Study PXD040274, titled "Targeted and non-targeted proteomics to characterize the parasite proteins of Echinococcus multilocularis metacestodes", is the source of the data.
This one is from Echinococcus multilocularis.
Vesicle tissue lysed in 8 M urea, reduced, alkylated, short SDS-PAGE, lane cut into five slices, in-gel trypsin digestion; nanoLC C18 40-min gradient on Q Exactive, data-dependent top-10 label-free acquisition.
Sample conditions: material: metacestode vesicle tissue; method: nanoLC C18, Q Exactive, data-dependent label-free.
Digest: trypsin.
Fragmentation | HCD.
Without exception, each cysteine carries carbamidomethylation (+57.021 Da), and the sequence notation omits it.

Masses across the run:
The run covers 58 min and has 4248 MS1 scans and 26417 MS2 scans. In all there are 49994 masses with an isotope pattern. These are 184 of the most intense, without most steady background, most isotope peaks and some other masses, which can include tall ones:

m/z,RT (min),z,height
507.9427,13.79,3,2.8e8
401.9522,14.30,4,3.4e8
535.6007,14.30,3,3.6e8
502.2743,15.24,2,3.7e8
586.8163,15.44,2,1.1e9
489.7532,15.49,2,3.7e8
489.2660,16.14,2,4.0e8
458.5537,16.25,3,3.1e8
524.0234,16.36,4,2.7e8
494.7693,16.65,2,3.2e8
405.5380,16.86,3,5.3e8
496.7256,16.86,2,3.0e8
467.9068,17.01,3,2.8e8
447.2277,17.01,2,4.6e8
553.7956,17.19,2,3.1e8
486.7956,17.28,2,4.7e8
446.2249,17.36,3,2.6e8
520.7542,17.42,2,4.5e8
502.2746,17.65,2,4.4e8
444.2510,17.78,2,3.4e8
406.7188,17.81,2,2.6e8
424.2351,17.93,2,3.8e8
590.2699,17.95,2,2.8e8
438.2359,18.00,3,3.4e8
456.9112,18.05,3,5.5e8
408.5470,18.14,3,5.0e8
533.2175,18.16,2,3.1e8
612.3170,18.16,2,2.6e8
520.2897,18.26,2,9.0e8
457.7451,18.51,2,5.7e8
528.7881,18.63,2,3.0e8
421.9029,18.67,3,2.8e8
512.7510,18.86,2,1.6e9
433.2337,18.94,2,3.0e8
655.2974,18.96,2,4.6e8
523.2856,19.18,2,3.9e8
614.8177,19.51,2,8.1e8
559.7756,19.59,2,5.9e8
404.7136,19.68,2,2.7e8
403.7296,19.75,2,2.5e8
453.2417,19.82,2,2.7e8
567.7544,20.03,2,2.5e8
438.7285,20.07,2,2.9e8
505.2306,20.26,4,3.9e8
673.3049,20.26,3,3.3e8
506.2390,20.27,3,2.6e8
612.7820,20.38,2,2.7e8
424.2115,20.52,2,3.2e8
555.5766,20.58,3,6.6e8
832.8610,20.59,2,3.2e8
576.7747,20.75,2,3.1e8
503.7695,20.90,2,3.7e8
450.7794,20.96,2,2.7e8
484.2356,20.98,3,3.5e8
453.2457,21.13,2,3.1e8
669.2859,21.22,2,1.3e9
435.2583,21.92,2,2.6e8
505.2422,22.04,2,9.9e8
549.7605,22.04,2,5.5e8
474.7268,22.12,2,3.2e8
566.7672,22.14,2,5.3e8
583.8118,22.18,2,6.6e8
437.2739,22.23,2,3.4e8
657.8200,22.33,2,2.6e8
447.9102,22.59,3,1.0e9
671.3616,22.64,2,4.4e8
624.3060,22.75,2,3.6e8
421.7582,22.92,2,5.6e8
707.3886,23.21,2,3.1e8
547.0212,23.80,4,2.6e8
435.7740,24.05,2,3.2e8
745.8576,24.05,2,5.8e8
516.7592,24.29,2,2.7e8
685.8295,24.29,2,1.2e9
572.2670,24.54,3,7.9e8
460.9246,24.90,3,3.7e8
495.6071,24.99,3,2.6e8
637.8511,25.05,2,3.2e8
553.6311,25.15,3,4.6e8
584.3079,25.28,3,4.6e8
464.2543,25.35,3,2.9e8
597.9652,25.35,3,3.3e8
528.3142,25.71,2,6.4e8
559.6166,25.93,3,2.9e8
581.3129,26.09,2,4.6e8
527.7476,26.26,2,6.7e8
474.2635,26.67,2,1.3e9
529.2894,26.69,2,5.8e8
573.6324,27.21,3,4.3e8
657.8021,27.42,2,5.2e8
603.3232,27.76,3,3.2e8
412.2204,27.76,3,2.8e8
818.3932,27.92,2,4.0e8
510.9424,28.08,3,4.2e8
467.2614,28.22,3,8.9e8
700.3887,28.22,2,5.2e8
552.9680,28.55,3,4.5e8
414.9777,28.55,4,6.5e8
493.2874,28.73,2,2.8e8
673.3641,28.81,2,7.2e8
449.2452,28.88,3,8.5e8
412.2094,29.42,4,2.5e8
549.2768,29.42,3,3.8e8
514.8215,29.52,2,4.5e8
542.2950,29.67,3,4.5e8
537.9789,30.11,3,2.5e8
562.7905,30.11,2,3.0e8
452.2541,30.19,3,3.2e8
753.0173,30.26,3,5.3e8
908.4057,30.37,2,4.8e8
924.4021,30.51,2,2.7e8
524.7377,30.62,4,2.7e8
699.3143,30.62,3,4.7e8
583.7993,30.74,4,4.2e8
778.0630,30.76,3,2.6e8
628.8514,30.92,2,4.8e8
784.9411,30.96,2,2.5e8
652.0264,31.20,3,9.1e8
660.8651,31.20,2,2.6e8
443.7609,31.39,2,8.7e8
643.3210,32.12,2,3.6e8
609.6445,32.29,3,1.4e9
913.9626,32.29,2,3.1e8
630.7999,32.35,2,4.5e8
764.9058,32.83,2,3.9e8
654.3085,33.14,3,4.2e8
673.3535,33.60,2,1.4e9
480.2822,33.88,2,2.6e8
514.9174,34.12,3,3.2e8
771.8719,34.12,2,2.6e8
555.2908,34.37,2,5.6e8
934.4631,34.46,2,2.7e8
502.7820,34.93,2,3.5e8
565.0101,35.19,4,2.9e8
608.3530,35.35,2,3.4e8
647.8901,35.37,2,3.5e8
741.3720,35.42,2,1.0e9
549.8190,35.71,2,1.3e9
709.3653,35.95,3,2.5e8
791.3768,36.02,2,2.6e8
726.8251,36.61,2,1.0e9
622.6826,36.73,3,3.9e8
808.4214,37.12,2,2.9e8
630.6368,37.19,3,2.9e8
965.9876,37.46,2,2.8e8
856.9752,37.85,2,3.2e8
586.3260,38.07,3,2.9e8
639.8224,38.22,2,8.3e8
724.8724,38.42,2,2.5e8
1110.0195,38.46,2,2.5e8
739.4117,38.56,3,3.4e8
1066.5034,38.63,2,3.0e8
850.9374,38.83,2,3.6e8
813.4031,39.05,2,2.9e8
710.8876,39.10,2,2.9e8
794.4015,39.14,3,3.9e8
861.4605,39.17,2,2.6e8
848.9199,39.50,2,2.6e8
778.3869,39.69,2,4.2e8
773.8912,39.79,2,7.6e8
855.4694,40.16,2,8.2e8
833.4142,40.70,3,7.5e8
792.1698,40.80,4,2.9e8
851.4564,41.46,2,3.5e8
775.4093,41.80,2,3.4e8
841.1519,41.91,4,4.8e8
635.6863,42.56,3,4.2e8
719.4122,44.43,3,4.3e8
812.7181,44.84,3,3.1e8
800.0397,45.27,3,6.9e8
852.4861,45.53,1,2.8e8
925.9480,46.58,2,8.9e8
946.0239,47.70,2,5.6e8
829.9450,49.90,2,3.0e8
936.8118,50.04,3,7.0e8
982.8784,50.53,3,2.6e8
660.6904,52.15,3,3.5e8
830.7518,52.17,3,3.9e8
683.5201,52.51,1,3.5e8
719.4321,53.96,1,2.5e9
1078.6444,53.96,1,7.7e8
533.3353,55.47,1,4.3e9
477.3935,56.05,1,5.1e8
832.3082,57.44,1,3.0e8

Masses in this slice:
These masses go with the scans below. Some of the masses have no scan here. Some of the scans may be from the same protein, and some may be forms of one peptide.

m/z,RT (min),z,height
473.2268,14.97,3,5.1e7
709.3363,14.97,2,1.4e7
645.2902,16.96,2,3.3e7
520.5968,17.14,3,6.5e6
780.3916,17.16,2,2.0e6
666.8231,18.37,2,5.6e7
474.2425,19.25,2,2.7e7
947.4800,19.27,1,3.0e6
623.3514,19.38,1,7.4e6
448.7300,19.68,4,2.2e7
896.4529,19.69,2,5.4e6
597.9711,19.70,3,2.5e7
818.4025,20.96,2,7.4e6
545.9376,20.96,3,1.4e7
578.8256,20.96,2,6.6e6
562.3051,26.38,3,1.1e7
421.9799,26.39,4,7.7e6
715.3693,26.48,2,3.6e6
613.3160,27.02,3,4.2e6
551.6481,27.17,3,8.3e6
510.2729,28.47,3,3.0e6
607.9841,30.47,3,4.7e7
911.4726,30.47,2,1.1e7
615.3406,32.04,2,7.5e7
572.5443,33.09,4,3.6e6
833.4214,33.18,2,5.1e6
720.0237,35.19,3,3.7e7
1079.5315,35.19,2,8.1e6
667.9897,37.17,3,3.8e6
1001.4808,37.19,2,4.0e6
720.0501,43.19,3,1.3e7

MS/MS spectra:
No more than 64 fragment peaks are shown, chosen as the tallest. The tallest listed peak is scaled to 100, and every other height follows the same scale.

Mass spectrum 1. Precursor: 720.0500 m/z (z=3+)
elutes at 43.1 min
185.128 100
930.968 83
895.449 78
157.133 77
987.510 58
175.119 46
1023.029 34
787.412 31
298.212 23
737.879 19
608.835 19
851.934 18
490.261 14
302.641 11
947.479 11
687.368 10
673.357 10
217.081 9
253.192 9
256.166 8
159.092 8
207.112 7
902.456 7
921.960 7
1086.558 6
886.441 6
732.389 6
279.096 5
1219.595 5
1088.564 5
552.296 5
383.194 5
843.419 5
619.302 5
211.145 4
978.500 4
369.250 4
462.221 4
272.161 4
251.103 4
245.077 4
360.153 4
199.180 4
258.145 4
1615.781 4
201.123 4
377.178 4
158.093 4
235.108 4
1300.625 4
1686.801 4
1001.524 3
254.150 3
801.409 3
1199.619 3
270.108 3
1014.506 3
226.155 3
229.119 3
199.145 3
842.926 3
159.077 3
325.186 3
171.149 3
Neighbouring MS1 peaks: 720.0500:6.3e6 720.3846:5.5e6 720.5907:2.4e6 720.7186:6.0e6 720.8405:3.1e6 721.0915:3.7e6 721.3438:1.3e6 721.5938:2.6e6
Best match: IALASEVEEIRSQLELSDR
Reliability: almost certain
Lower-ranked matches: none found
From: Paramyosin (EmuJ_000763300, A0A068YCY6)
Fragment assignments: b2 = 185.128 | y16^2 = 930.968 | y15^2 = 895.449 | a2 = 157.133 | y17^2 = 987.510 | y1 = 175.119 | y18^2 = 1023.029 | y13^2 = 787.412 | b3 = 298.212 | y12^2 = 737.879 | y10^2 = 608.835 | y14^2 = 851.934 | y4 = 490.261 | y8 = 947.479 | y11^2 = 673.357 | int. SE = 217.081 | int. ALA = 256.166 | y16-H2O^2 = 921.960 | y9-NH3 = 1086.558 | y15-H2O^2 = 886.441 | y6 = 732.389 | y9^2 = 552.296 | y7-NH3 = 843.419 | y5 = 619.302 | y17-H2O^2 = 978.500 | b4 = 369.250 | int. LAS = 272.161 | y3-NH3 = 360.153 | int. LS = 201.123 | y3 = 377.178 | y1-NH3 = 158.093 | int. LAS-H2O = 254.150 | int. EV = 229.119 | y14-H2O^2 = 842.926 | int. AS = 159.077
Further peaks fit a co-eluting peptide: IAYDEGWMAEHMLIMSVTNPKGEEK (4+, m/z 720.59): y4 = 462.221 | y6 = 687.368 | y7 = 801.409 | y8 = 902.456 | y9 = 1001.524 | y10 = 1088.564 | y11 = 1219.595

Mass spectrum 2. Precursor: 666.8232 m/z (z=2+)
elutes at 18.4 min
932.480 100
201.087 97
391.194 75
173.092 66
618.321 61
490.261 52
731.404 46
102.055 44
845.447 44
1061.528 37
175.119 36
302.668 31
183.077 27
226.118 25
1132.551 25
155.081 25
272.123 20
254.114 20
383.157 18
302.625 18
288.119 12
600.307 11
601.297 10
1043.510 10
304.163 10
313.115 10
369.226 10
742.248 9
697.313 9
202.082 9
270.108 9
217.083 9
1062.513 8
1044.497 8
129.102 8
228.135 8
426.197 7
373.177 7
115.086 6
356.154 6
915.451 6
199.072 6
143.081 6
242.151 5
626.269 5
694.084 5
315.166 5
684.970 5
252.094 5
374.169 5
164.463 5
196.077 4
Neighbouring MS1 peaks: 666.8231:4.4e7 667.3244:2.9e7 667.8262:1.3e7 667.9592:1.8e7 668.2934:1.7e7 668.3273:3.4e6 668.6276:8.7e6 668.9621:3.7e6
Best match: EAAESNLQVSER
Reliability: almost certain
Lower-ranked matches: none found
From: Paramyosin (EmuJ_000763300, A0A068YCY6)
Fragment assignments: y8 = 932.480 | b2 = 201.087 | y3 = 391.194 | a2 = 173.092 | y5 = 618.321 | y4 = 490.261 | y6 = 731.404 | a1 = 102.055 | y7 = 845.447 | y9 = 1061.528 | y1 = 175.119 | b2-H2O = 183.077 | y10 = 1132.551 | b3 = 272.123 | b3-H2O = 254.114 | b4-H2O = 383.157 | int. AES = 288.119 | y5-H2O = 600.307 | y5-NH3 = 601.297 | y9-H2O = 1043.510 | y2 = 304.163 | b7-H2O = 697.313 | int. SN = 202.082 | int. AES-H2O = 270.108 | int. ES = 217.083 | y9-NH3 = 1044.497 | int. NL = 228.135 | int. AA-CO = 115.086 | y8-NH3 = 915.451 | int. ES-H2O = 199.072 | int. AA = 143.081 | int. LQ = 242.151 | int. SNL = 315.166 | y3-NH3 = 374.169

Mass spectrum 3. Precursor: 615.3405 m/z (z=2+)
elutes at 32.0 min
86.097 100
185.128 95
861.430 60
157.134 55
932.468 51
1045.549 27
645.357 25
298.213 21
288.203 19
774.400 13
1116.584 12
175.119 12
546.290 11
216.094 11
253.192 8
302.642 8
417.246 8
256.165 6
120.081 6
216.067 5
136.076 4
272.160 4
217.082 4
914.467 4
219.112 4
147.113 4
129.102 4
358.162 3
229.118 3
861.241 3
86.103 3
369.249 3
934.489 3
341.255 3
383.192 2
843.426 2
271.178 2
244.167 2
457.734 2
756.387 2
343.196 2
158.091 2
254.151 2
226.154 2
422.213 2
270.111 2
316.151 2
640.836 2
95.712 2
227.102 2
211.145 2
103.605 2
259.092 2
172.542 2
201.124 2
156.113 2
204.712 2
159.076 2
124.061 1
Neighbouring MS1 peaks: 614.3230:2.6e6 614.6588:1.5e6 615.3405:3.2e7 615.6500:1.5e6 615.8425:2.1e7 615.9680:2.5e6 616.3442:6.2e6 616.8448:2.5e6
Relative to scan 1, this peptide measures about 928.46 Da lighter. The peaks in common include scan 1's b2, b3, b4 and y1.
Best match: IALASEVEEIR
Reliability: almost certain
Lower-ranked matches: none found
From: Paramyosin (EmuJ_000763300, A0A068YCY6)
Fragment assignments: imm. L/I = 86.097 | b2 = 185.128 | y7 = 861.430 | a2 = 157.134 | y8 = 932.468 | y9 = 1045.549 | y5 = 645.357 | b3 = 298.213 | y2 = 288.203 | y6 = 774.400 | y10 = 1116.584 | y1 = 175.119 | y4 = 546.290 | y3 = 417.246 | int. ALA = 256.165 | int. LAS = 272.160 | int. SE = 217.082 | int. EVE = 358.162 | int. EV = 229.118 | b4 = 369.249 | a4 = 341.255 | y7-H2O = 843.426 | y2-NH3 = 271.178 | y8-H2O^2 = 457.734 | y6-H2O = 756.387 | int. ALAS = 343.196 | y1-NH3 = 158.091 | int. LAS-H2O = 254.151 | y7-H2O^2 = 422.213 | int. SEV = 316.151 | int. EE = 259.092 | int. EV-CO = 201.124 | int. AS = 159.076

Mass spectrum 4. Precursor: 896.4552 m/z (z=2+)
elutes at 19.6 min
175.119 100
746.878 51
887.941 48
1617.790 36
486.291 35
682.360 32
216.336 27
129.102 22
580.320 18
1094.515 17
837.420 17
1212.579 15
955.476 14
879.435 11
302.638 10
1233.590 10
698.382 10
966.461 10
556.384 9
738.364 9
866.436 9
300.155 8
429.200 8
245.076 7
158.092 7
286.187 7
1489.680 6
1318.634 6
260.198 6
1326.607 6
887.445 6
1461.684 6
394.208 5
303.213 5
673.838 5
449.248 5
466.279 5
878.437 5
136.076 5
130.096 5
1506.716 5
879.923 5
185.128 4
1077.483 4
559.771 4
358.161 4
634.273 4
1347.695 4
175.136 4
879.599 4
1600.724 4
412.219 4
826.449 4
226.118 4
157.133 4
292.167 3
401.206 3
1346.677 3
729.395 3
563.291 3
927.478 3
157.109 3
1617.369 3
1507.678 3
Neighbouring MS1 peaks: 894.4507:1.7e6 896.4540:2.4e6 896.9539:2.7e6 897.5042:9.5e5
Best match: LADELRQEQENYKR
Reliability: almost certain
Lower-ranked matches: none found
From: Paramyosin (EmuJ_000763300, A0A068YCY6)
Fragment assignments: y1 = 175.119 | y11^2 = 746.878 | prec-NH3^2 = 887.941 | b13 = 1617.790 | y10^2 = 682.360 | y4 = 580.320 | y8 = 1094.515 | y6 = 837.420 | b10 = 1212.579 | b8 = 955.476 | y9-NH3 = 1233.590 | b6 = 698.382 | y7 = 966.461 | y11-NH3^2 = 738.364 | b3 = 300.155 | b4 = 429.200 | int. DE = 245.076 | y1-NH3 = 158.092 | y2-NH3 = 286.187 | b12 = 1489.680 | b11 = 1326.607 | prec-H2O^2 = 887.445 | y2 = 303.213 | y10-NH3^2 = 673.838 | y3-NH3 = 449.248 | y3 = 466.279 | imm. Y = 136.076 | b2 = 185.128 | y8-NH3 = 1077.483 | int. DEL = 358.161 | b7 = 826.449 | a2 = 157.133 | int. YK = 292.167 | y10-NH3 = 1346.677 | y4-NH3 = 563.291 | y1-H2O = 157.109

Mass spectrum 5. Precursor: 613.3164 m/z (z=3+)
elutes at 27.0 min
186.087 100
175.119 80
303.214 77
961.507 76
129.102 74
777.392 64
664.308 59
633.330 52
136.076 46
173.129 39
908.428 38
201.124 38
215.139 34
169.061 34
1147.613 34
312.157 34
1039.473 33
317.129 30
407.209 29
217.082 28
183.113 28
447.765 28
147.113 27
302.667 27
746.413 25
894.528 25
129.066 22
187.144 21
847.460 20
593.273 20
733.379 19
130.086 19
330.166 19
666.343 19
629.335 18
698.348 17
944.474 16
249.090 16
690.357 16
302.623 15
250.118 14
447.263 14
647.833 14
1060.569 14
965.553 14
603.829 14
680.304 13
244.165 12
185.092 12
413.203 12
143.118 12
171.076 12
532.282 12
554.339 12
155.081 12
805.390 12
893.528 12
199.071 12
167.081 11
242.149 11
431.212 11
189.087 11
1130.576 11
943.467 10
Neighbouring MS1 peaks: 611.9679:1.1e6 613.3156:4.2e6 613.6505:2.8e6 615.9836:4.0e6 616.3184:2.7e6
Best match: ISELTM[Oxidation]SVNTLTNDKR
Reliability: almost certain
Lower-ranked matches: none found
From: Paramyosin (EmuJ_000763300, A0A068YCY6)
Fragment assignments: y1 = 175.119 | y2 = 303.214 | y8 = 961.507 | y5 = 633.330 | a2 = 173.129 | b2 = 201.124 | y10 = 1147.613 | b3-H2O = 312.157 | b2-H2O = 183.113 | y6 = 746.413 | y7 = 847.460 | b3 = 330.166 | y12^2 = 698.348 | y8-NH3 = 944.474 | y11^2 = 647.833 | y9 = 1060.569 | y4 = 532.282 | int. SELT = 431.212 | y10-NH3 = 1130.576

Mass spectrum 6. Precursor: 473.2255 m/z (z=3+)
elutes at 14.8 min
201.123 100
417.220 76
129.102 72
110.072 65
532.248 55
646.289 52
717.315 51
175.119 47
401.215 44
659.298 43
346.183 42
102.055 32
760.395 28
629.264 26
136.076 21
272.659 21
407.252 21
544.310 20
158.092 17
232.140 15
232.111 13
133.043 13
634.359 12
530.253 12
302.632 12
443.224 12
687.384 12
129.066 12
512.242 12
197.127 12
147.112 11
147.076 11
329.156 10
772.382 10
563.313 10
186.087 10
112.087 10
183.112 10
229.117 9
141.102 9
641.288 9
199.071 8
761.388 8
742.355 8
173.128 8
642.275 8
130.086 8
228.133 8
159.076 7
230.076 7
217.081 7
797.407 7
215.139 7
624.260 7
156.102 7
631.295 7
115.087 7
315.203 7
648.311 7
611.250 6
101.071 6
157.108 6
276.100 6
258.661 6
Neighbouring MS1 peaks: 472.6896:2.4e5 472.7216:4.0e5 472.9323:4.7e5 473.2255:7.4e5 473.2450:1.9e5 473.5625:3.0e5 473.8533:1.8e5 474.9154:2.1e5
Best match: KNAESELNDANGR
Reliability: almost certain
Lower-ranked matches: none found
From: Paramyosin (EmuJ_000763300, A0A068YCY6)
Fragment assignments: y4 = 417.220 | y5 = 532.248 | y6 = 646.289 | y1 = 175.119 | b6 = 659.298 | y3 = 346.183 | imm. E = 102.055 | y6-NH3 = 629.264 | y1-NH3 = 158.092 | y2 = 232.140 | b5 = 530.253 | b4 = 443.224 | b5-H2O = 512.242 | y3-NH3 = 329.156 | b7 = 772.382 | imm. R-NH3 = 112.087 | b6-H2O = 641.288 | b6-NH3 = 642.275 | y1-H2O = 157.108

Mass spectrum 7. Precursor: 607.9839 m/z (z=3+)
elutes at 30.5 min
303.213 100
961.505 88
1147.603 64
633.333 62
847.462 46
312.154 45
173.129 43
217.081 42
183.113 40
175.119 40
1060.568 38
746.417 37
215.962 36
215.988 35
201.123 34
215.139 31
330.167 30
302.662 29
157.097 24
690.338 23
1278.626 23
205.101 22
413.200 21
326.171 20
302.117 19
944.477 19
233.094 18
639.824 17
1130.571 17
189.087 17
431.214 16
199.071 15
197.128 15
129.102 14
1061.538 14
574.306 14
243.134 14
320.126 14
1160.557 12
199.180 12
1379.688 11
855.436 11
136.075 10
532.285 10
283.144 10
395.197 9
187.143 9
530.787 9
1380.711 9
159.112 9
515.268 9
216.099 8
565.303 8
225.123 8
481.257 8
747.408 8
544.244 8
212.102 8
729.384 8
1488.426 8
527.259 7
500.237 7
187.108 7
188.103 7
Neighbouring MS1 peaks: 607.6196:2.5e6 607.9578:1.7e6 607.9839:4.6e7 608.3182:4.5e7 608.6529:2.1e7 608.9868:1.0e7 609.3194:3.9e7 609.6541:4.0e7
Compared with scan 5, this peptide measures about 16.00 Da lighter. Shared peaks include that scan's y2, y4, y5, y6, y7, y8, y9 and y10. Shifted by that mass, divided by the ion's charge: that scan's y11^2 to 639.824, y12^2 to 690.338.
Best match: ISELTMSVNTLTNDKR
Reliability: almost certain
Lower-ranked matches: none found
From: Paramyosin (EmuJ_000763300, A0A068YCY6)
Fragment assignments: y2 = 303.213 | y8 = 961.505 | y10 = 1147.603 | y5 = 633.333 | y7 = 847.462 | b3-H2O = 312.154 | a2 = 173.129 | int. SE = 217.081 | b2-H2O = 183.113 | y1 = 175.119 | y9 = 1060.568 | y6 = 746.417 | b2 = 201.123 | int. LT = 215.139 | b3 = 330.167 | y12^2 = 690.338 | y11 = 1278.626 | int. TM-CO = 205.101 | int. TMS-H2O = 302.117 | y8-NH3 = 944.477 | int. TM = 233.094 | y11^2 = 639.824 | y10-NH3 = 1130.571 | int. SE-CO = 189.087 | int. SELT = 431.214 | int. SE-H2O = 199.071 | int. LT-H2O = 197.128 | y10^2 = 574.306 | int. EL = 243.134 | int. TMS = 320.126 | y12 = 1379.688 | y4 = 532.285 | int. LT-CO = 187.143 | y9^2 = 530.787 | int. SV-CO = 159.112 | int. NT = 216.099 | y10-H2O^2 = 565.303 | int. EL-H2O = 225.123 | y8^2 = 481.257 | y6-NH3 = 729.384 | int. SV = 187.108 | int. NT-CO = 188.103

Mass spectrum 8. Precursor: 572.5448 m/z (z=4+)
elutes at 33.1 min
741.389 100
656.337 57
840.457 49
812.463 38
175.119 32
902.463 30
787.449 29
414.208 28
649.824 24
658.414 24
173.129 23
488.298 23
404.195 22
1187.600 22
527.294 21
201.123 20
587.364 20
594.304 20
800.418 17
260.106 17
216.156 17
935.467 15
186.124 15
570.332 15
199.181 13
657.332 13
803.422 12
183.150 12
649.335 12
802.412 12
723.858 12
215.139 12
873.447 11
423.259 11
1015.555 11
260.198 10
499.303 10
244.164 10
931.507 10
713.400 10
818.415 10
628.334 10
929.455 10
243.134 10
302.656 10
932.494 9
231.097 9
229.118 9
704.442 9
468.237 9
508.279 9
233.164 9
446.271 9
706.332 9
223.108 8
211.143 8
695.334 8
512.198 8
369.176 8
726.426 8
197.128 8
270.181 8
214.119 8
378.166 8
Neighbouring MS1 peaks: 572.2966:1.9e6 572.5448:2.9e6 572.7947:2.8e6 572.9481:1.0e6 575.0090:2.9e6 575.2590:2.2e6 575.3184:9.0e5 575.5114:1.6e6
Best match: RLEGDIGVMQGDLDEAVNARK with an M+1 precursor
Reliability: highly likely
Lower-ranked matches: none found
From: Paramyosin (EmuJ_000763300, A0A068YCY6)
Fragment assignments: b7 = 741.389 | b8 = 840.457 | a8 = 812.463 | y8 = 902.463 | y7 = 787.449 | y12-NH3^2 = 649.824 | y4 = 488.298 | y11 = 1187.600 | y5 = 587.364 | y11^2 = 594.304 | y18-H2O^2 = 935.467 | y5-NH3 = 570.332 | y12-H2O^2 = 649.335 | y13^2 = 723.858 | y9 = 1015.555 | y9^2 = 508.279 | int. IGV = 270.181

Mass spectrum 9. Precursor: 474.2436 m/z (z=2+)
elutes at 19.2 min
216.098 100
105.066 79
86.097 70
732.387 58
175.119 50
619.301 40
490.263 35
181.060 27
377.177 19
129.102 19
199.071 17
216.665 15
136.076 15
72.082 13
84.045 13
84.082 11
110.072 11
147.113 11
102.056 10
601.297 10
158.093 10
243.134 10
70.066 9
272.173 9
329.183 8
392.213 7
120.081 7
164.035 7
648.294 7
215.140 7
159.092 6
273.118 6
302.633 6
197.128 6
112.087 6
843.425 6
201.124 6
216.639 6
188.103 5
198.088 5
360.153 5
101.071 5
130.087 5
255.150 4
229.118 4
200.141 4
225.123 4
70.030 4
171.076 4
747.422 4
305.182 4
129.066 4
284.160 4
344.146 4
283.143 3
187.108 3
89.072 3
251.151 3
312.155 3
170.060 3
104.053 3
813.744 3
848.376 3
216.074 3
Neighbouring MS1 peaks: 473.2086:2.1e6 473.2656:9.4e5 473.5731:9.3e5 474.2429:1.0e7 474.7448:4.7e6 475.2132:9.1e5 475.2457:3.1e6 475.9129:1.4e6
Compared with scan 1, this peptide measures about 1210.66 Da lighter. Recurring here: scan 1's y1, y3, y4, y5 and y6.
Best match: SQLELSDR
Reliability: almost certain
Lower-ranked matches: none found
From: Paramyosin (EmuJ_000763300, A0A068YCY6)
Fragment assignments: b2 = 216.098 | imm. L/I = 86.097 | y6 = 732.387 | y1 = 175.119 | y5 = 619.301 | y4 = 490.263 | y3 = 377.177 | b2-NH3 = 199.071 | imm. E-H2O = 84.045 | imm. E = 102.056 | y5-H2O = 601.297 | y1-NH3 = 158.093 | int. LE = 243.134 | b3 = 329.183 | int. LE-CO = 215.140 | y2-NH3 = 273.118 | imm. R-NH3 = 112.087 | y7-NH3 = 843.425 | int. LS = 201.124 | a2 = 188.103 | b2-H2O = 198.088 | y3-NH3 = 360.153 | imm. Q = 101.071 | int. LE-H2O = 225.123 | b3-NH3 = 312.155

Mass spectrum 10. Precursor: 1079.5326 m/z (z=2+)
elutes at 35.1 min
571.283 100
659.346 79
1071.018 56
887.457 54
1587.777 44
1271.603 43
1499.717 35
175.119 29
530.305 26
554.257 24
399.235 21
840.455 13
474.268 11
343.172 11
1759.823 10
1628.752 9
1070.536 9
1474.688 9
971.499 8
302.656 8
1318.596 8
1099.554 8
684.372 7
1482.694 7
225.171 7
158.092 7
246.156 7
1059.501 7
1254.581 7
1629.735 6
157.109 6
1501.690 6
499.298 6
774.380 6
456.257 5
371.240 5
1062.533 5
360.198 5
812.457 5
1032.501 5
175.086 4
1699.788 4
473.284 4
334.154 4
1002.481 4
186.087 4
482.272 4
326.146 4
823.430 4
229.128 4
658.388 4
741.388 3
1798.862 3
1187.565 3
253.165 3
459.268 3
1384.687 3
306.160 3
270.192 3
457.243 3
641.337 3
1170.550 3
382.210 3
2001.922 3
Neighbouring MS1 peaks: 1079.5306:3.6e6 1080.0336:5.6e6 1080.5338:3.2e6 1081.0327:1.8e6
Best match: RLEGDIGVMQGDLDEAVNAR
Reliability: almost certain
Lower-ranked matches: none found
From: Paramyosin (EmuJ_000763300, A0A068YCY6)
Fragment assignments: b5 = 571.283 | y6 = 659.346 | prec-NH3^2 = 1071.018 | y8 = 887.457 | y15 = 1587.777 | b12 = 1271.603 | b14 = 1499.717 | y1 = 175.119 | y5 = 530.305 | b5-NH3 = 554.257 | b3 = 399.235 | b8 = 840.455 | y3-NH3 = 343.172 | y17 = 1759.823 | b15 = 1628.752 | prec-H2O^2 = 1070.536 | y14 = 1474.688 | b9 = 971.499 | y12 = 1318.596 | b10 = 1099.554 | b6 = 684.372 | b14-NH3 = 1482.694 | y1-NH3 = 158.092 | y2 = 246.156 | y10 = 1059.501 | b12-NH3 = 1254.581 | y1-H2O = 157.109 | y7 = 774.380 | b4 = 456.257 | a3 = 371.240 | y3 = 360.198 | a8 = 812.457 | b16 = 1699.788 | y9 = 1002.481 | int. QG = 186.087 | b8-NH3 = 823.430 | y2-NH3 = 229.128 | b7 = 741.388 | b17 = 1798.862 | y11 = 1187.565 | b2-NH3 = 253.165 | y4 = 459.268 | b13 = 1384.687 | b2 = 270.192 | y6-H2O = 641.337 | b3-NH3 = 382.210

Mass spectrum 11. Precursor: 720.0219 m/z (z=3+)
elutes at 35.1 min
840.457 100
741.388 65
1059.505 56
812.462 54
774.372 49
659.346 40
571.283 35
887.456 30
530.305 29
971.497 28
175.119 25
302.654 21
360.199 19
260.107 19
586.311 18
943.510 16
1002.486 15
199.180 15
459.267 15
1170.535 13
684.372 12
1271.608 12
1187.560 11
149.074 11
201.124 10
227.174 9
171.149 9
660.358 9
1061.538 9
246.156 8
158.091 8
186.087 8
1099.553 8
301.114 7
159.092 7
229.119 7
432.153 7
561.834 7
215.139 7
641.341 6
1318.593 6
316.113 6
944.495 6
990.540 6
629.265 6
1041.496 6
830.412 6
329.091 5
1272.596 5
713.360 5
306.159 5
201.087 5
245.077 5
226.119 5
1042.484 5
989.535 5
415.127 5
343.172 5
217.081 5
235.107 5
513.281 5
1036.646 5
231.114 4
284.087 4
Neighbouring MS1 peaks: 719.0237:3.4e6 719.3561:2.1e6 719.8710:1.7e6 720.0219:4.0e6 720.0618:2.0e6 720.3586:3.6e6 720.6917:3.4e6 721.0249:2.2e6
Same neutral mass as scan 10, at another charge and at about the same time. Shared peaks include that scan's y5, y6, y7, y8, y9, y10, y11 and y12.
Best match: RLEGDIGVMQGDLDEAVNAR
Reliability: almost certain
Lower-ranked matches: none found
From: Paramyosin (EmuJ_000763300, A0A068YCY6)
Fragment assignments: b8 = 840.457 | b7 = 741.388 | y10 = 1059.505 | a8 = 812.462 | y7 = 774.372 | y6 = 659.346 | b5 = 571.283 | y8 = 887.456 | y5 = 530.305 | b9 = 971.497 | y1 = 175.119 | y3 = 360.199 | int. MQ = 260.107 | y9 = 1002.486 | y4 = 459.267 | y11-NH3 = 1170.535 | b6 = 684.372 | b12 = 1271.608 | y11 = 1187.560 | int. DI-CO = 201.124 | y2 = 246.156 | y1-NH3 = 158.091 | int. QG = 186.087 | b10 = 1099.553 | int. QGD = 301.114 | int. DI = 229.119 | int. MQGD = 432.153 | y6-H2O = 641.341 | y12 = 1318.593 | int. DEA = 316.113 | y10-H2O = 1041.496 | int. EA = 201.087 | int. DE = 245.077 | y10-NH3 = 1042.484 | y3-NH3 = 343.172 | int. DE-CO = 217.081 | y5-NH3 = 513.281 | int. VM = 231.114

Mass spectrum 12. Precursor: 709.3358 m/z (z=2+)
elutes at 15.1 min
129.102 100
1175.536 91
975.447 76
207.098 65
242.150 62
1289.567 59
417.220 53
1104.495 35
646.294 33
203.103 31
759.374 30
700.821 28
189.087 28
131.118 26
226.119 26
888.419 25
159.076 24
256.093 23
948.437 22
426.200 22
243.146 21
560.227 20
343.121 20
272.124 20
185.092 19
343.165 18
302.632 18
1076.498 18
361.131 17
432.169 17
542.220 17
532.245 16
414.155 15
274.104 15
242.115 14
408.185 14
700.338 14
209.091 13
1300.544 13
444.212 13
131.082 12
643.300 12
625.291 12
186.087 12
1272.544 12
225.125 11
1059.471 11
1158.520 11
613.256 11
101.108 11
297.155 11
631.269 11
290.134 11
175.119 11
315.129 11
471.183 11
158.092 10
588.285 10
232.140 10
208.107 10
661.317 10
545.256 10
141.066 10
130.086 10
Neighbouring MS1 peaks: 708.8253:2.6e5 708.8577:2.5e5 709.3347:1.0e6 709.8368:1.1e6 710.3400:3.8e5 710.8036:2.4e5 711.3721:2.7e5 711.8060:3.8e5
The same neutral mass as scan 6, in a different charge state and at about the same time. The peaks in common include that scan's y1, y2, y4, y5 and y6.
Best match: KNAESELNDANGR
Reliability: almost certain
Lower-ranked matches: none found
From: Paramyosin (EmuJ_000763300, A0A068YCY6)
Fragment assignments: y11 = 1175.536 | y9 = 975.447 | y12 = 1289.567 | y4 = 417.220 | y10 = 1104.495 | y6 = 646.294 | y7 = 759.374 | prec-NH3^2 = 700.821 | b2-NH3 = 226.119 | y8 = 888.419 | b4-NH3 = 426.200 | b2 = 243.146 | y5 = 532.245 | prec-H2O^2 = 700.338 | int. SELN = 444.212 | int. NA = 186.087 | y12-NH3 = 1272.544 | y11-NH3 = 1158.520 | a1 = 101.108 | b3-NH3 = 297.155 | y1 = 175.119 | y6-NH3^2 = 315.129 | y1-NH3 = 158.092 | y2 = 232.140

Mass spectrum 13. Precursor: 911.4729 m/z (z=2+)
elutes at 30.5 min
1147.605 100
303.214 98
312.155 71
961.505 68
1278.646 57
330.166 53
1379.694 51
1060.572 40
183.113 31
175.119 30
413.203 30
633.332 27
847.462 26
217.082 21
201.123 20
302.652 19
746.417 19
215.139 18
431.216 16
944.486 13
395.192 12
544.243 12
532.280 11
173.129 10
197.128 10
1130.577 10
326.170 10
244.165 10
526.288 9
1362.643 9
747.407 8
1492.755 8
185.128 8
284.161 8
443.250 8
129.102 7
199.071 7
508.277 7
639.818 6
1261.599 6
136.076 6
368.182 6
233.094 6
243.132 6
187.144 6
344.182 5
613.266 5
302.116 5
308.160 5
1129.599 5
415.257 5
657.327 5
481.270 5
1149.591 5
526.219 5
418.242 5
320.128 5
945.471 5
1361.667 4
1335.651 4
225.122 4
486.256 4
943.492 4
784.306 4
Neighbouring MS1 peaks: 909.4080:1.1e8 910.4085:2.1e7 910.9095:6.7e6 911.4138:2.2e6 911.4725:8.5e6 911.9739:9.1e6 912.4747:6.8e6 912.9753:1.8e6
The same neutral mass as scan 7, at another charge and at about the same time. The peaks in common include that scan's y5, y6, y7, y8, y9, y10, y11 and y12.
Best match: ISELTMSVNTLTNDKR
Reliability: almost certain
Lower-ranked matches: none found
From: Paramyosin (EmuJ_000763300, A0A068YCY6)
Fragment assignments: y10 = 1147.605 | y2 = 303.214 | b3-H2O = 312.155 | y8 = 961.505 | y11 = 1278.646 | b3 = 330.166 | y12 = 1379.694 | y9 = 1060.572 | b2-H2O = 183.113 | y1 = 175.119 | y5 = 633.332 | y7 = 847.462 | int. SE = 217.082 | b2 = 201.123 | y6 = 746.417 | int. LT = 215.139 | int. SELT = 431.216 | y8-NH3 = 944.486 | y4 = 532.280 | a2 = 173.129 | int. LT-H2O = 197.128 | y10-NH3 = 1130.577 | int. ELT-H2O = 326.170 | b5-H2O = 526.288 | b4 = 443.250 | int. SE-H2O = 199.071 | int. TM = 233.094 | int. EL = 243.132 | int. LT-CO = 187.144 | int. ELT = 344.182 | int. TMS-H2O = 302.116 | y10-H2O = 1129.599 | a4 = 415.257 | b6-H2O = 657.327 | y3 = 418.242 | int. TMS = 320.128 | int. EL-H2O = 225.122 | y8-H2O = 943.492

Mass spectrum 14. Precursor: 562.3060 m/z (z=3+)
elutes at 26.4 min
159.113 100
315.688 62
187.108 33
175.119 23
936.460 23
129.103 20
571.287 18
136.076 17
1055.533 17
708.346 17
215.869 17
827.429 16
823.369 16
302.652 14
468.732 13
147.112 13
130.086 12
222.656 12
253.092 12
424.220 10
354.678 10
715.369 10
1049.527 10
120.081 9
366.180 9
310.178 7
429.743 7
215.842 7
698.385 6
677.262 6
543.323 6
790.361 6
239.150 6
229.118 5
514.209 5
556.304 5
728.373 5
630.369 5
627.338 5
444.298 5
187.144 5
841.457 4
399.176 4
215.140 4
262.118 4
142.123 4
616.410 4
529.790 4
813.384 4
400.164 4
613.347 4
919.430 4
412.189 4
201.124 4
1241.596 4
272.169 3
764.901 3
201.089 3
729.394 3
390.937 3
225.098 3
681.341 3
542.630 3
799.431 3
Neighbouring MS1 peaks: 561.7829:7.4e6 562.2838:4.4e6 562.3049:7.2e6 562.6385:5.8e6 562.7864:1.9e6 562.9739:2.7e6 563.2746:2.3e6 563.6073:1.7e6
Best match: VRELEAELDGEIRR
Reliability: almost certain
Lower-ranked matches: none found
From: Paramyosin (EmuJ_000763300, A0A068YCY6)
Fragment assignments: y5^2 = 315.688 | y1 = 175.119 | b9 = 1055.533 | b7 = 827.429 | y3^2 = 222.656 | y12^2 = 715.369 | y7^2 = 429.743 | b6 = 698.385 | b2-NH3 = 239.150 | prec-H2O^3 = 556.304 | y6-NH3 = 728.373 | y5 = 630.369 | b5 = 627.338 | y7-NH3 = 841.457 | y9^2 = 529.790 | y5-NH3 = 613.347 | b11 = 1241.596 | a7 = 799.431
Further peaks fit a co-eluting peptide: SVLDHFNYK (2+, m/z 561.78): y1 = 147.112 | b2 = 187.108 | y2 = 310.178 | y3 = 424.220 | y4 = 571.287 | y5 = 708.346 | b7 = 813.384 | y6 = 823.369 | y7 = 936.460

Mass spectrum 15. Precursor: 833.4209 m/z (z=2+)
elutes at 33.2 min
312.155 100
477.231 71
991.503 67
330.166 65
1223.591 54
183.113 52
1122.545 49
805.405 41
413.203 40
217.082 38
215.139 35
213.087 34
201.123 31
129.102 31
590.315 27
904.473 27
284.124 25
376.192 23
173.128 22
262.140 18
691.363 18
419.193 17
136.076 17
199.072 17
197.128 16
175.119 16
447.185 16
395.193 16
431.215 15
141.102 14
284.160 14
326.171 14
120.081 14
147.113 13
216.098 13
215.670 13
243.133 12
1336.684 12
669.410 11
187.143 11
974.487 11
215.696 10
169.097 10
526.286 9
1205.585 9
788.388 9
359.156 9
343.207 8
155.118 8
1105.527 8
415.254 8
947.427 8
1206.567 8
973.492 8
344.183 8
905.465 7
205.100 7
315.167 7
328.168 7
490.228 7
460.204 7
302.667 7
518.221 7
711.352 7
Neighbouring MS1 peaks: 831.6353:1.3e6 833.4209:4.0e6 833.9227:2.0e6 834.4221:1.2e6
Relative to scan 7, the neutral mass is about 156.10 Da lighter. The peaks in common include scan 7's b2 and b3. Shifted by that mass: that scan's y2 to 147.113 (y1 here), y5 to 477.231 (y4 here), y6 to 590.315 (y5 here), y7 to 691.363 (y6 here), y8 to 805.405 (y7 here).
Best match: ISELTMSVNTLTNDK
Reliability: almost certain
Lower-ranked matches: none found
From: Paramyosin (EmuJ_000763300, A0A068YCY6)
Fragment assignments: b3-H2O = 312.155 | y4 = 477.231 | y9 = 991.503 | b3 = 330.166 | y11 = 1223.591 | b2-H2O = 183.113 | y10 = 1122.545 | y7 = 805.405 | int. SE = 217.082 | int. LT = 215.139 | b2 = 201.123 | y1-H2O = 129.102 | y5 = 590.315 | y8 = 904.473 | a2 = 173.128 | y2 = 262.140 | y6 = 691.363 | int. TMSV = 419.193 | int. SE-H2O = 199.072 | int. LT-H2O = 197.128 | int. SELT = 431.215 | int. ELT-H2O = 326.171 | y1 = 147.113 | int. NT = 216.098 | int. EL = 243.133 | y12 = 1336.684 | int. LT-CO = 187.143 | y9-NH3 = 974.487 | b5-H2O = 526.286 | y11-H2O = 1205.585 | y3-NH3 = 359.156 | y10-NH3 = 1105.527 | y11-NH3 = 1206.567 | y9-H2O = 973.492 | int. ELT = 344.183 | int. VNT = 315.167 | y4-NH3 = 460.204

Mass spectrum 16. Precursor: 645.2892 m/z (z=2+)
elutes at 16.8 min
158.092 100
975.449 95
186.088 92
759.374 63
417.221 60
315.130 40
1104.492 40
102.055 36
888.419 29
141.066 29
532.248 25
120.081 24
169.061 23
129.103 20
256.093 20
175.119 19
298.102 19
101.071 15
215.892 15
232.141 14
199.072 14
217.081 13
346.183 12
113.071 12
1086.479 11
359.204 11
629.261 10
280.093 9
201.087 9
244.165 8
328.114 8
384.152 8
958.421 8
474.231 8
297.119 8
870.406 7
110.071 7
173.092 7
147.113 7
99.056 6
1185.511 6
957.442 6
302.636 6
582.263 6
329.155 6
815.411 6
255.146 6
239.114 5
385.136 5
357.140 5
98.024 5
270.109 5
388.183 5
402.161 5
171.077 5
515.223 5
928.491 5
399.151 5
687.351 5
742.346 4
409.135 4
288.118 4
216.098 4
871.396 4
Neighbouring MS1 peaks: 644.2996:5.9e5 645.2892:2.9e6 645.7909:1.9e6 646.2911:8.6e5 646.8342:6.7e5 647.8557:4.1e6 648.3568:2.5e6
Relative to scan 6, this peptide measures about 128.09 Da lighter. Shared peaks include scan 6's y1, y2, y3, y4 and y5. Moved by the same mass: scan 6's b4 to 315.130 (b3 here), b5 to 402.161 (b4 here).
Best match: NAESELNDANGR
Reliability: almost certain
Lower-ranked matches: none found
From: Paramyosin (EmuJ_000763300, A0A068YCY6)
Fragment assignments: a2 = 158.092 | y9 = 975.449 | b2 = 186.088 | y7 = 759.374 | y4 = 417.221 | b3 = 315.130 | y10 = 1104.492 | imm. E = 102.055 | y8 = 888.419 | y5 = 532.248 | b2-NH3 = 169.061 | y1 = 175.119 | b3-NH3 = 298.102 | y2 = 232.141 | int. ES-H2O = 199.072 | int. ES = 217.081 | y3 = 346.183 | y10-H2O = 1086.479 | y6-NH3 = 629.261 | int. AE = 201.087 | b4-H2O = 384.152 | y9-NH3 = 958.421 | b3-H2O = 297.119 | y8-H2O = 870.406 | int. AE-CO = 173.092 | y9-H2O = 957.442 | y3-NH3 = 329.155 | b4-NH3 = 385.136 | int. AES-H2O = 270.109 | b4 = 402.161 | y5-NH3 = 515.223 | y7-NH3 = 742.346 | int. AES = 288.118 | y8-NH3 = 871.396

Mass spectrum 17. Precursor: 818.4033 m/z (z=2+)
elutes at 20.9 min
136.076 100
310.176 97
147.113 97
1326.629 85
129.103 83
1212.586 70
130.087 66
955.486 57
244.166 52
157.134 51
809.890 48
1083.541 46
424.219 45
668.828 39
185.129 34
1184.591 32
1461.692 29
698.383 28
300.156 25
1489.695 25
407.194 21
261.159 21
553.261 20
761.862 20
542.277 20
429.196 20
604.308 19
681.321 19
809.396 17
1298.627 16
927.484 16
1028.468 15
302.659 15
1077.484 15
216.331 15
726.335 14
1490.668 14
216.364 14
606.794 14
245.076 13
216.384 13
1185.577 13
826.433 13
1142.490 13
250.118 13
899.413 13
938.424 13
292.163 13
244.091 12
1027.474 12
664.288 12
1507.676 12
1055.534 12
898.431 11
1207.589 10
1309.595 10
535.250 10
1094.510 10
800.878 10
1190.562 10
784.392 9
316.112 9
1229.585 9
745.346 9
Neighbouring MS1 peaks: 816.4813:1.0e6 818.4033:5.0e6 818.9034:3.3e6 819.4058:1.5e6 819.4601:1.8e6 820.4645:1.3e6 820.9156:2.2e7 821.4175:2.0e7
Compared with scan 4, the neutral mass is about 156.10 Da lighter. The peaks in common include scan 4's b3, b4, b6, b7, b8, b10, b11 and b12. Shifted by that mass: scan 4's y2 to 147.113 (y1 here), y3 to 310.176 (y2 here), y4 to 424.219 (y3 here), y6 to 681.321 (y5 here), y8 to 938.424 (y7 here).
Best match: LADELRQEQENYK
Reliability: almost certain
Lower-ranked matches: none found
From: Paramyosin (EmuJ_000763300, A0A068YCY6)
Fragment assignments: imm. Y = 136.076 | y2 = 310.176 | y1 = 147.113 | b11 = 1326.629 | y1-H2O = 129.103 | b10 = 1212.586 | y1-NH3 = 130.087 | b8 = 955.486 | a2 = 157.134 | prec-NH3^2 = 809.890 | b9 = 1083.541 | y3 = 424.219 | y10^2 = 668.828 | b2 = 185.129 | a10 = 1184.591 | a12 = 1461.692 | b6 = 698.383 | b3 = 300.156 | b12 = 1489.695 | y3-NH3 = 407.194 | y4 = 553.261 | y12^2 = 761.862 | b5 = 542.277 | b4 = 429.196 | y9^2 = 604.308 | y5 = 681.321 | prec-H2O^2 = 809.396 | a11 = 1298.627 | a8 = 927.484 | y8-NH3 = 1077.484 | y11^2 = 726.335 | b10^2 = 606.794 | int. DE = 245.076 | b7 = 826.433 | y7 = 938.424 | y2-H2O = 292.163 | int. EN = 244.091 | y5-NH3 = 664.288 | y9 = 1207.589 | b11-NH3 = 1309.595 | y4-H2O = 535.250 | y8 = 1094.510 | y9-NH3 = 1190.562 | int. ADE = 316.112 | b12^2 = 745.346

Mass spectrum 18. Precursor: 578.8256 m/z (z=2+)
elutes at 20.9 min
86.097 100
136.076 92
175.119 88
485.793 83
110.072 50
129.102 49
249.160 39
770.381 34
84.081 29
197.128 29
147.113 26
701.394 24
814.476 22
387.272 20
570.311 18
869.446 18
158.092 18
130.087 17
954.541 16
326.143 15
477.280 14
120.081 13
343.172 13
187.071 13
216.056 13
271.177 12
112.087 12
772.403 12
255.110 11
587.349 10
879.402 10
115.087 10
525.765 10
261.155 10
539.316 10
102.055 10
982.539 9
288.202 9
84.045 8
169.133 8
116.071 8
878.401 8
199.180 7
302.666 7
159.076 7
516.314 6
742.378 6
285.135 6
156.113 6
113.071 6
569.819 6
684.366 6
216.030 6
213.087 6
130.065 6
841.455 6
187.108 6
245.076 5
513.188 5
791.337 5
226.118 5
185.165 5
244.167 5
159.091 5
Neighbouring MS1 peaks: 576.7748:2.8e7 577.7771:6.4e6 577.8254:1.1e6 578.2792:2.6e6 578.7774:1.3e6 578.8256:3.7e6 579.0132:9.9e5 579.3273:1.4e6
Best match: ADRLNAEVLR
Reliability: almost certain
Lower-ranked matches: none found
From: Paramyosin (EmuJ_000763300, A0A068YCY6)
Fragment assignments: imm. L/I = 86.097 | y1 = 175.119 | y8^2 = 485.793 | b7 = 770.381 | y6 = 701.394 | y7 = 814.476 | y3 = 387.272 | prec-NH3^2 = 570.311 | b8 = 869.446 | y1-NH3 = 158.092 | a9 = 954.541 | b3-NH3 = 326.143 | y8-NH3^2 = 477.280 | b3 = 343.172 | b2 = 187.071 | y2-NH3 = 271.177 | imm. R-NH3 = 112.087 | y5 = 587.349 | imm. E = 102.055 | b9 = 982.539 | y2 = 288.202 | imm. E-H2O = 84.045 | a2 = 159.076 | y4 = 516.314 | prec-H2O^2 = 569.819 | y6-NH3 = 684.366 | a8 = 841.455

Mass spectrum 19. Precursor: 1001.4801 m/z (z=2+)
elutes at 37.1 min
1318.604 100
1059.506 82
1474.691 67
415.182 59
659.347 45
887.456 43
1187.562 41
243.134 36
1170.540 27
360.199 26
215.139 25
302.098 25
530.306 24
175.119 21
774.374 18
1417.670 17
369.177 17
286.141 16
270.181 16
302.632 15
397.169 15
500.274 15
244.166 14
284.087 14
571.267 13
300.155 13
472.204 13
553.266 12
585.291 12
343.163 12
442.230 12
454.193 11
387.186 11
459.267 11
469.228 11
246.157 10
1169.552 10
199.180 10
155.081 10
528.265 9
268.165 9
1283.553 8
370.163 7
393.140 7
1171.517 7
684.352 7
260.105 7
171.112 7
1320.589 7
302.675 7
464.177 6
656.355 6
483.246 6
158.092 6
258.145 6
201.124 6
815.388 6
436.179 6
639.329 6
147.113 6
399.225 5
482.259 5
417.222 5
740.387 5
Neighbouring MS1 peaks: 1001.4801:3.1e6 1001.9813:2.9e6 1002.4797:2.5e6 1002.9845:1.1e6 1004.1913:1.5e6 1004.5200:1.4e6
Relative to scan 11, this peptide measures about 156.10 Da lighter. The peaks in common include that scan's y4, y5, y6, y7, y8, y10, y11 and y12. Moved by the same mass: that scan's b5 to 415.182 (b4 here), b6 to 528.265 (b5 here), b7 to 585.291 (b6 here), b8 to 684.352 (b7 here), b9 to 815.388 (b8 here).
Best match: LEGDIGVMQGDLDEAVNAR
Reliability: almost certain
Lower-ranked matches: none found
From: Paramyosin (EmuJ_000763300, A0A068YCY6)
Fragment assignments: y12 = 1318.604 | y10 = 1059.506 | y14 = 1474.691 | b4 = 415.182 | y6 = 659.347 | y8 = 887.456 | y11 = 1187.562 | b2 = 243.134 | y11-NH3 = 1170.540 | y3 = 360.199 | a2 = 215.139 | int. EGD = 302.098 | y5 = 530.306 | y1 = 175.119 | y7 = 774.374 | y13 = 1417.670 | int. GDI = 286.141 | int. IGV = 270.181 | b4-H2O = 397.169 | a5 = 500.274 | int. EGD-H2O = 284.087 | b3 = 300.155 | b6 = 585.291 | int. GDIG = 343.163 | a4 = 387.186 | y4 = 459.267 | y2 = 246.157 | y11-H2O = 1169.552 | b5 = 528.265 | b7 = 684.352 | int. MQ = 260.105 | int. IG = 171.112 | y1-NH3 = 158.092 | b8 = 815.388

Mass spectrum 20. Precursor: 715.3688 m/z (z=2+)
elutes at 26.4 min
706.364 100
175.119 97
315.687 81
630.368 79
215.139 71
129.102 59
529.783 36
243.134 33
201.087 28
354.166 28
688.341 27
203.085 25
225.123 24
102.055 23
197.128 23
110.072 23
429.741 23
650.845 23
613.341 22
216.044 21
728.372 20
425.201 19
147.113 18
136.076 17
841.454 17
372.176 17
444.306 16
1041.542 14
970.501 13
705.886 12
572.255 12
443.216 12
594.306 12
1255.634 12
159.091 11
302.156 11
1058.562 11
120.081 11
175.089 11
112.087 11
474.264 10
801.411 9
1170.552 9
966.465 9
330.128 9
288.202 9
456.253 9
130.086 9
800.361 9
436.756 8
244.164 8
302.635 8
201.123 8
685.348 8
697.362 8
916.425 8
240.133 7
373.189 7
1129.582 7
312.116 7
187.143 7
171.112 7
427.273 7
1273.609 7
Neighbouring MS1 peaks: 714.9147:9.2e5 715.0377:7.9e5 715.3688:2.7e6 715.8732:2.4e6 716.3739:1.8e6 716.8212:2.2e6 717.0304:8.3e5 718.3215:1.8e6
Against scan 14, the neutral mass is about 255.17 Da lighter. Recurring here: that scan's y1, y5, y7^2 and y9^2. Shifted by that mass: that scan's b6 to 443.216 (b4 here), b7 to 572.255 (b5 here), b9 to 800.361 (b7 here).
Best match: ELEAELDGEIRR
Reliability: almost certain
Lower-ranked matches: none found
From: Paramyosin (EmuJ_000763300, A0A068YCY6)
Fragment assignments: prec-H2O^2 = 706.364 | y1 = 175.119 | y5 = 630.368 | a2 = 215.139 | y9^2 = 529.783 | b2 = 243.134 | int. EA = 201.087 | b3-H2O = 354.166 | b2-H2O = 225.123 | a1 = 102.055 | y7^2 = 429.741 | y11^2 = 650.845 | y5-NH3 = 613.341 | y6-NH3 = 728.372 | b4-H2O = 425.201 | y7-NH3 = 841.454 | b3 = 372.176 | y3 = 444.306 | y9-NH3 = 1041.542 | y8-NH3 = 970.501 | b5 = 572.255 | b4 = 443.216 | y10^2 = 594.306 | b11 = 1255.634 | y9 = 1058.562 | imm. R-NH3 = 112.087 | int. EAE = 330.128 | int. GEIR = 456.253 | b7 = 800.361 | b6 = 685.348 | y3-NH3 = 427.273

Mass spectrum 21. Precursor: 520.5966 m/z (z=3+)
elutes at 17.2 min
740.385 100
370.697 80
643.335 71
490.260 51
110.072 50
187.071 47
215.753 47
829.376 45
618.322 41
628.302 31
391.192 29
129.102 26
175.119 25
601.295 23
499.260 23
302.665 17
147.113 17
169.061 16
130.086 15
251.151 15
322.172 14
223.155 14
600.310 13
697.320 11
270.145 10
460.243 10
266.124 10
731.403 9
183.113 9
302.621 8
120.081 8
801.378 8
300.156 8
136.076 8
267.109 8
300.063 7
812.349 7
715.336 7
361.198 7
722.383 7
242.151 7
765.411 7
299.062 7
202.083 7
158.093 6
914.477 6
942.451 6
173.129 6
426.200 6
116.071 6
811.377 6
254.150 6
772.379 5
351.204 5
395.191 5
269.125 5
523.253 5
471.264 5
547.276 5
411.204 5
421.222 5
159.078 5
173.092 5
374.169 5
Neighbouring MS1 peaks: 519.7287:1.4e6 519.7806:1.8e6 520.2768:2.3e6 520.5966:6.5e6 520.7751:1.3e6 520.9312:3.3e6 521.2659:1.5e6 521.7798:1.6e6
Compared with scan 2, this peptide measures about 227.14 Da heavier. Shared peaks include scan 2's y1, y3, y4, y5 and y6. Moved by the same mass: scan 2's b3 to 499.260 (b5 here).
Best match: AREAAESNLQVSER
Reliability: almost certain
Lower-ranked matches: none found
From: Paramyosin (EmuJ_000763300, A0A068YCY6)
Fragment assignments: y4 = 490.260 | b8 = 829.376 | y5 = 618.322 | b6 = 628.302 | y3 = 391.192 | y1 = 175.119 | y5-NH3 = 601.295 | b5 = 499.260 | y5-H2O = 600.310 | b7-H2O = 697.320 | y6 = 731.403 | a8 = 801.378 | b8-NH3 = 812.349 | b7 = 715.336 | y1-NH3 = 158.093 | b9 = 942.451 | a5 = 471.264 | y3-NH3 = 374.169

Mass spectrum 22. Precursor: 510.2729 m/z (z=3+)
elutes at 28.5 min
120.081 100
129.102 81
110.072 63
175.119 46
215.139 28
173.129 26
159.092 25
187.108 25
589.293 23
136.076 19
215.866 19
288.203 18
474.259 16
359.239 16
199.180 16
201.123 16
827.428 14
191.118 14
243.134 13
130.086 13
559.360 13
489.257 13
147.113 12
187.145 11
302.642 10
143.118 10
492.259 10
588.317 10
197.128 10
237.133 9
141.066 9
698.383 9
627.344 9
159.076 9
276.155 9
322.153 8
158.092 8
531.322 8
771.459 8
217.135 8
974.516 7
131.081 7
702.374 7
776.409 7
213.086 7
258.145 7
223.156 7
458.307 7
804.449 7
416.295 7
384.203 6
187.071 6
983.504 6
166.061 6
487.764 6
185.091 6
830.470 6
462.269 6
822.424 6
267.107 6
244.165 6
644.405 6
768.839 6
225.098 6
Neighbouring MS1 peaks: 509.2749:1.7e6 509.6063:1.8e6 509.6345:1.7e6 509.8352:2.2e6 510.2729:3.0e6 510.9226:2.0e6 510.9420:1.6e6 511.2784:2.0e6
Against scan 14, this peptide measures about 156.10 Da lighter. Recurring here: that scan's b5, b6, b7 and y1. Shifted by that mass: scan 14's y5 to 474.259 (y4 here).
Best match: VRELEAELDGEIR
Reliability: almost certain
Lower-ranked matches: none found
From: Paramyosin (EmuJ_000763300, A0A068YCY6)
Fragment assignments: b2-NH3^2 = 120.081 | y1 = 175.119 | y5 = 589.293 | y2 = 288.203 | y4 = 474.259 | b7 = 827.428 | b6 = 698.383 | b5 = 627.344 | y1-NH3 = 158.092 | y6 = 702.374
Further peaks fit a co-eluting peptide: ELVSNASDALDKLR (3+, m/z 510.94): b2 = 243.134 | y3 = 416.295 | y4 = 531.322 | y5 = 644.405 | y7 = 830.470

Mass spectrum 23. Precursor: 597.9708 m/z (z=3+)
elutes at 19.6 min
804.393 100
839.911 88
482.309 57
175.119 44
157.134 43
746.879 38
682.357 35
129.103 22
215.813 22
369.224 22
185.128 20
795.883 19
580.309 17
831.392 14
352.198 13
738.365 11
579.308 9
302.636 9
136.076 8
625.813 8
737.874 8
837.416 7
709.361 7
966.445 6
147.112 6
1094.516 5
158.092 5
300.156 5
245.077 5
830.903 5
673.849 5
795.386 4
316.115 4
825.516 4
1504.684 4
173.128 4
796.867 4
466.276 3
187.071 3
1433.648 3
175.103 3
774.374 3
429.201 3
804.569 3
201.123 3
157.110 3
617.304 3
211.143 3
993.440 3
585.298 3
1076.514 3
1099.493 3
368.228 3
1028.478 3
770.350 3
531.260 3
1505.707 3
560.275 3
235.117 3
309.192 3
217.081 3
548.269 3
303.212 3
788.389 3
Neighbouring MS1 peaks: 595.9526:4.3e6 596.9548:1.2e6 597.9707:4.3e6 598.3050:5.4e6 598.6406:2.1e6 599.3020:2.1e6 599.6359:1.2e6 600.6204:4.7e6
Same neutral mass as scan 4, in a different charge state and at about the same time. Recurring here: that scan's b4, y1, y2, y3, y6, y8, y10^2 and y11^2.
Best match: LADELRQEQENYKR
Reliability: almost certain
Lower-ranked matches: none found
From: Paramyosin (EmuJ_000763300, A0A068YCY6)
Fragment assignments: y12^2 = 804.393 | y13^2 = 839.911 | y1 = 175.119 | a2 = 157.134 | y11^2 = 746.879 | y10^2 = 682.357 | b2 = 185.128 | y12-NH3^2 = 795.883 | y13-NH3^2 = 831.392 | y11-NH3^2 = 738.365 | imm. Y = 136.076 | y9^2 = 625.813 | y11-H2O^2 = 737.874 | y6 = 837.416 | y5 = 709.361 | y8 = 1094.516 | y1-NH3 = 158.092 | b3 = 300.156 | int. DE = 245.077 | y13-H2O^2 = 830.903 | y10-NH3^2 = 673.849 | y12-H2O^2 = 795.386 | int. ADE = 316.115 | y3 = 466.276 | int. AD = 187.071 | b4 = 429.201 | y1-H2O = 157.110 | y9-NH3^2 = 617.304 | y8-H2O = 1076.514 | y13^3 = 560.275 | int. DE-CO = 217.081 | y2 = 303.212

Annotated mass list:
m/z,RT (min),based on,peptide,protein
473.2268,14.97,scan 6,KNAESELNDANGR,Paramyosin (A0A068YCY6)
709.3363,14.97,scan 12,KNAESELNDANGR,Paramyosin (A0A068YCY6)
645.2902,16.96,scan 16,NAESELNDANGR,Paramyosin (A0A068YCY6)
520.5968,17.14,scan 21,AREAAESNLQVSER,Paramyosin (A0A068YCY6)
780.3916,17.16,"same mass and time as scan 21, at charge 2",AREAAESNLQVSER,Paramyosin (A0A068YCY6)
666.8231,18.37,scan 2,EAAESNLQVSER,Paramyosin (A0A068YCY6)
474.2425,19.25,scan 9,SQLELSDR,Paramyosin (A0A068YCY6)
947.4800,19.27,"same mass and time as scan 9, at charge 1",SQLELSDR,Paramyosin (A0A068YCY6)
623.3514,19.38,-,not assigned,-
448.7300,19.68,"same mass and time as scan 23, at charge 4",LADELRQEQENYKR,Paramyosin (A0A068YCY6)
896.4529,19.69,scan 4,LADELRQEQENYKR,Paramyosin (A0A068YCY6)
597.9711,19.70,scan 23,LADELRQEQENYKR,Paramyosin (A0A068YCY6)
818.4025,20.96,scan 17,LADELRQEQENYK,Paramyosin (A0A068YCY6)
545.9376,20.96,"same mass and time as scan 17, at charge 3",LADELRQEQENYK,Paramyosin (A0A068YCY6)
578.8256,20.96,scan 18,ADRLNAEVLR,Paramyosin (A0A068YCY6)
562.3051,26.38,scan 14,VRELEAELDGEIRR,Paramyosin (A0A068YCY6)
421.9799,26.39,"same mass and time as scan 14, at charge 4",VRELEAELDGEIRR,Paramyosin (A0A068YCY6)
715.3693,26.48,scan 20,ELEAELDGEIRR,Paramyosin (A0A068YCY6)
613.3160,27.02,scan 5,ISELTM[Oxidation]SVNTLTNDKR,Paramyosin (A0A068YCY6)
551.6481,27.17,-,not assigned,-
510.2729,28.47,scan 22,VRELEAELDGEIR,Paramyosin (A0A068YCY6)
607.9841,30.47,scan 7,ISELTMSVNTLTNDKR,Paramyosin (A0A068YCY6)
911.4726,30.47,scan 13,ISELTMSVNTLTNDKR,Paramyosin (A0A068YCY6)
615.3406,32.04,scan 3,IALASEVEEIR,Paramyosin (A0A068YCY6)
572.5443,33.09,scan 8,RLEGDIGVMQGDLDEAVNARK with an M+1 precursor,Paramyosin (A0A068YCY6)
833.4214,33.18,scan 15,ISELTMSVNTLTNDK,Paramyosin (A0A068YCY6)
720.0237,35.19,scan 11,RLEGDIGVMQGDLDEAVNAR,Paramyosin (A0A068YCY6)
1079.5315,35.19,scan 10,RLEGDIGVMQGDLDEAVNAR,Paramyosin (A0A068YCY6)
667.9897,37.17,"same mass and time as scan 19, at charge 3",LEGDIGVMQGDLDEAVNAR,Paramyosin (A0A068YCY6)
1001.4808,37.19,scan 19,LEGDIGVMQGDLDEAVNAR,Paramyosin (A0A068YCY6)
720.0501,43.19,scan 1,IALASEVEEIRSQLELSDR,Paramyosin (A0A068YCY6)

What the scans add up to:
- Scans 1, 2, 3, 4, 5, 6, 7, 8, 9, 10, 11, 12, 13, 14, 15, 16, 17, 18, 19, 20, 21, 22 and 23: 18 peptides of Paramyosin (EmuJ_000763300, A0A068YCY6). These scans cover residues 576-589, 592-610, 613-662, 668-691 and 732-745 of its 863 residues.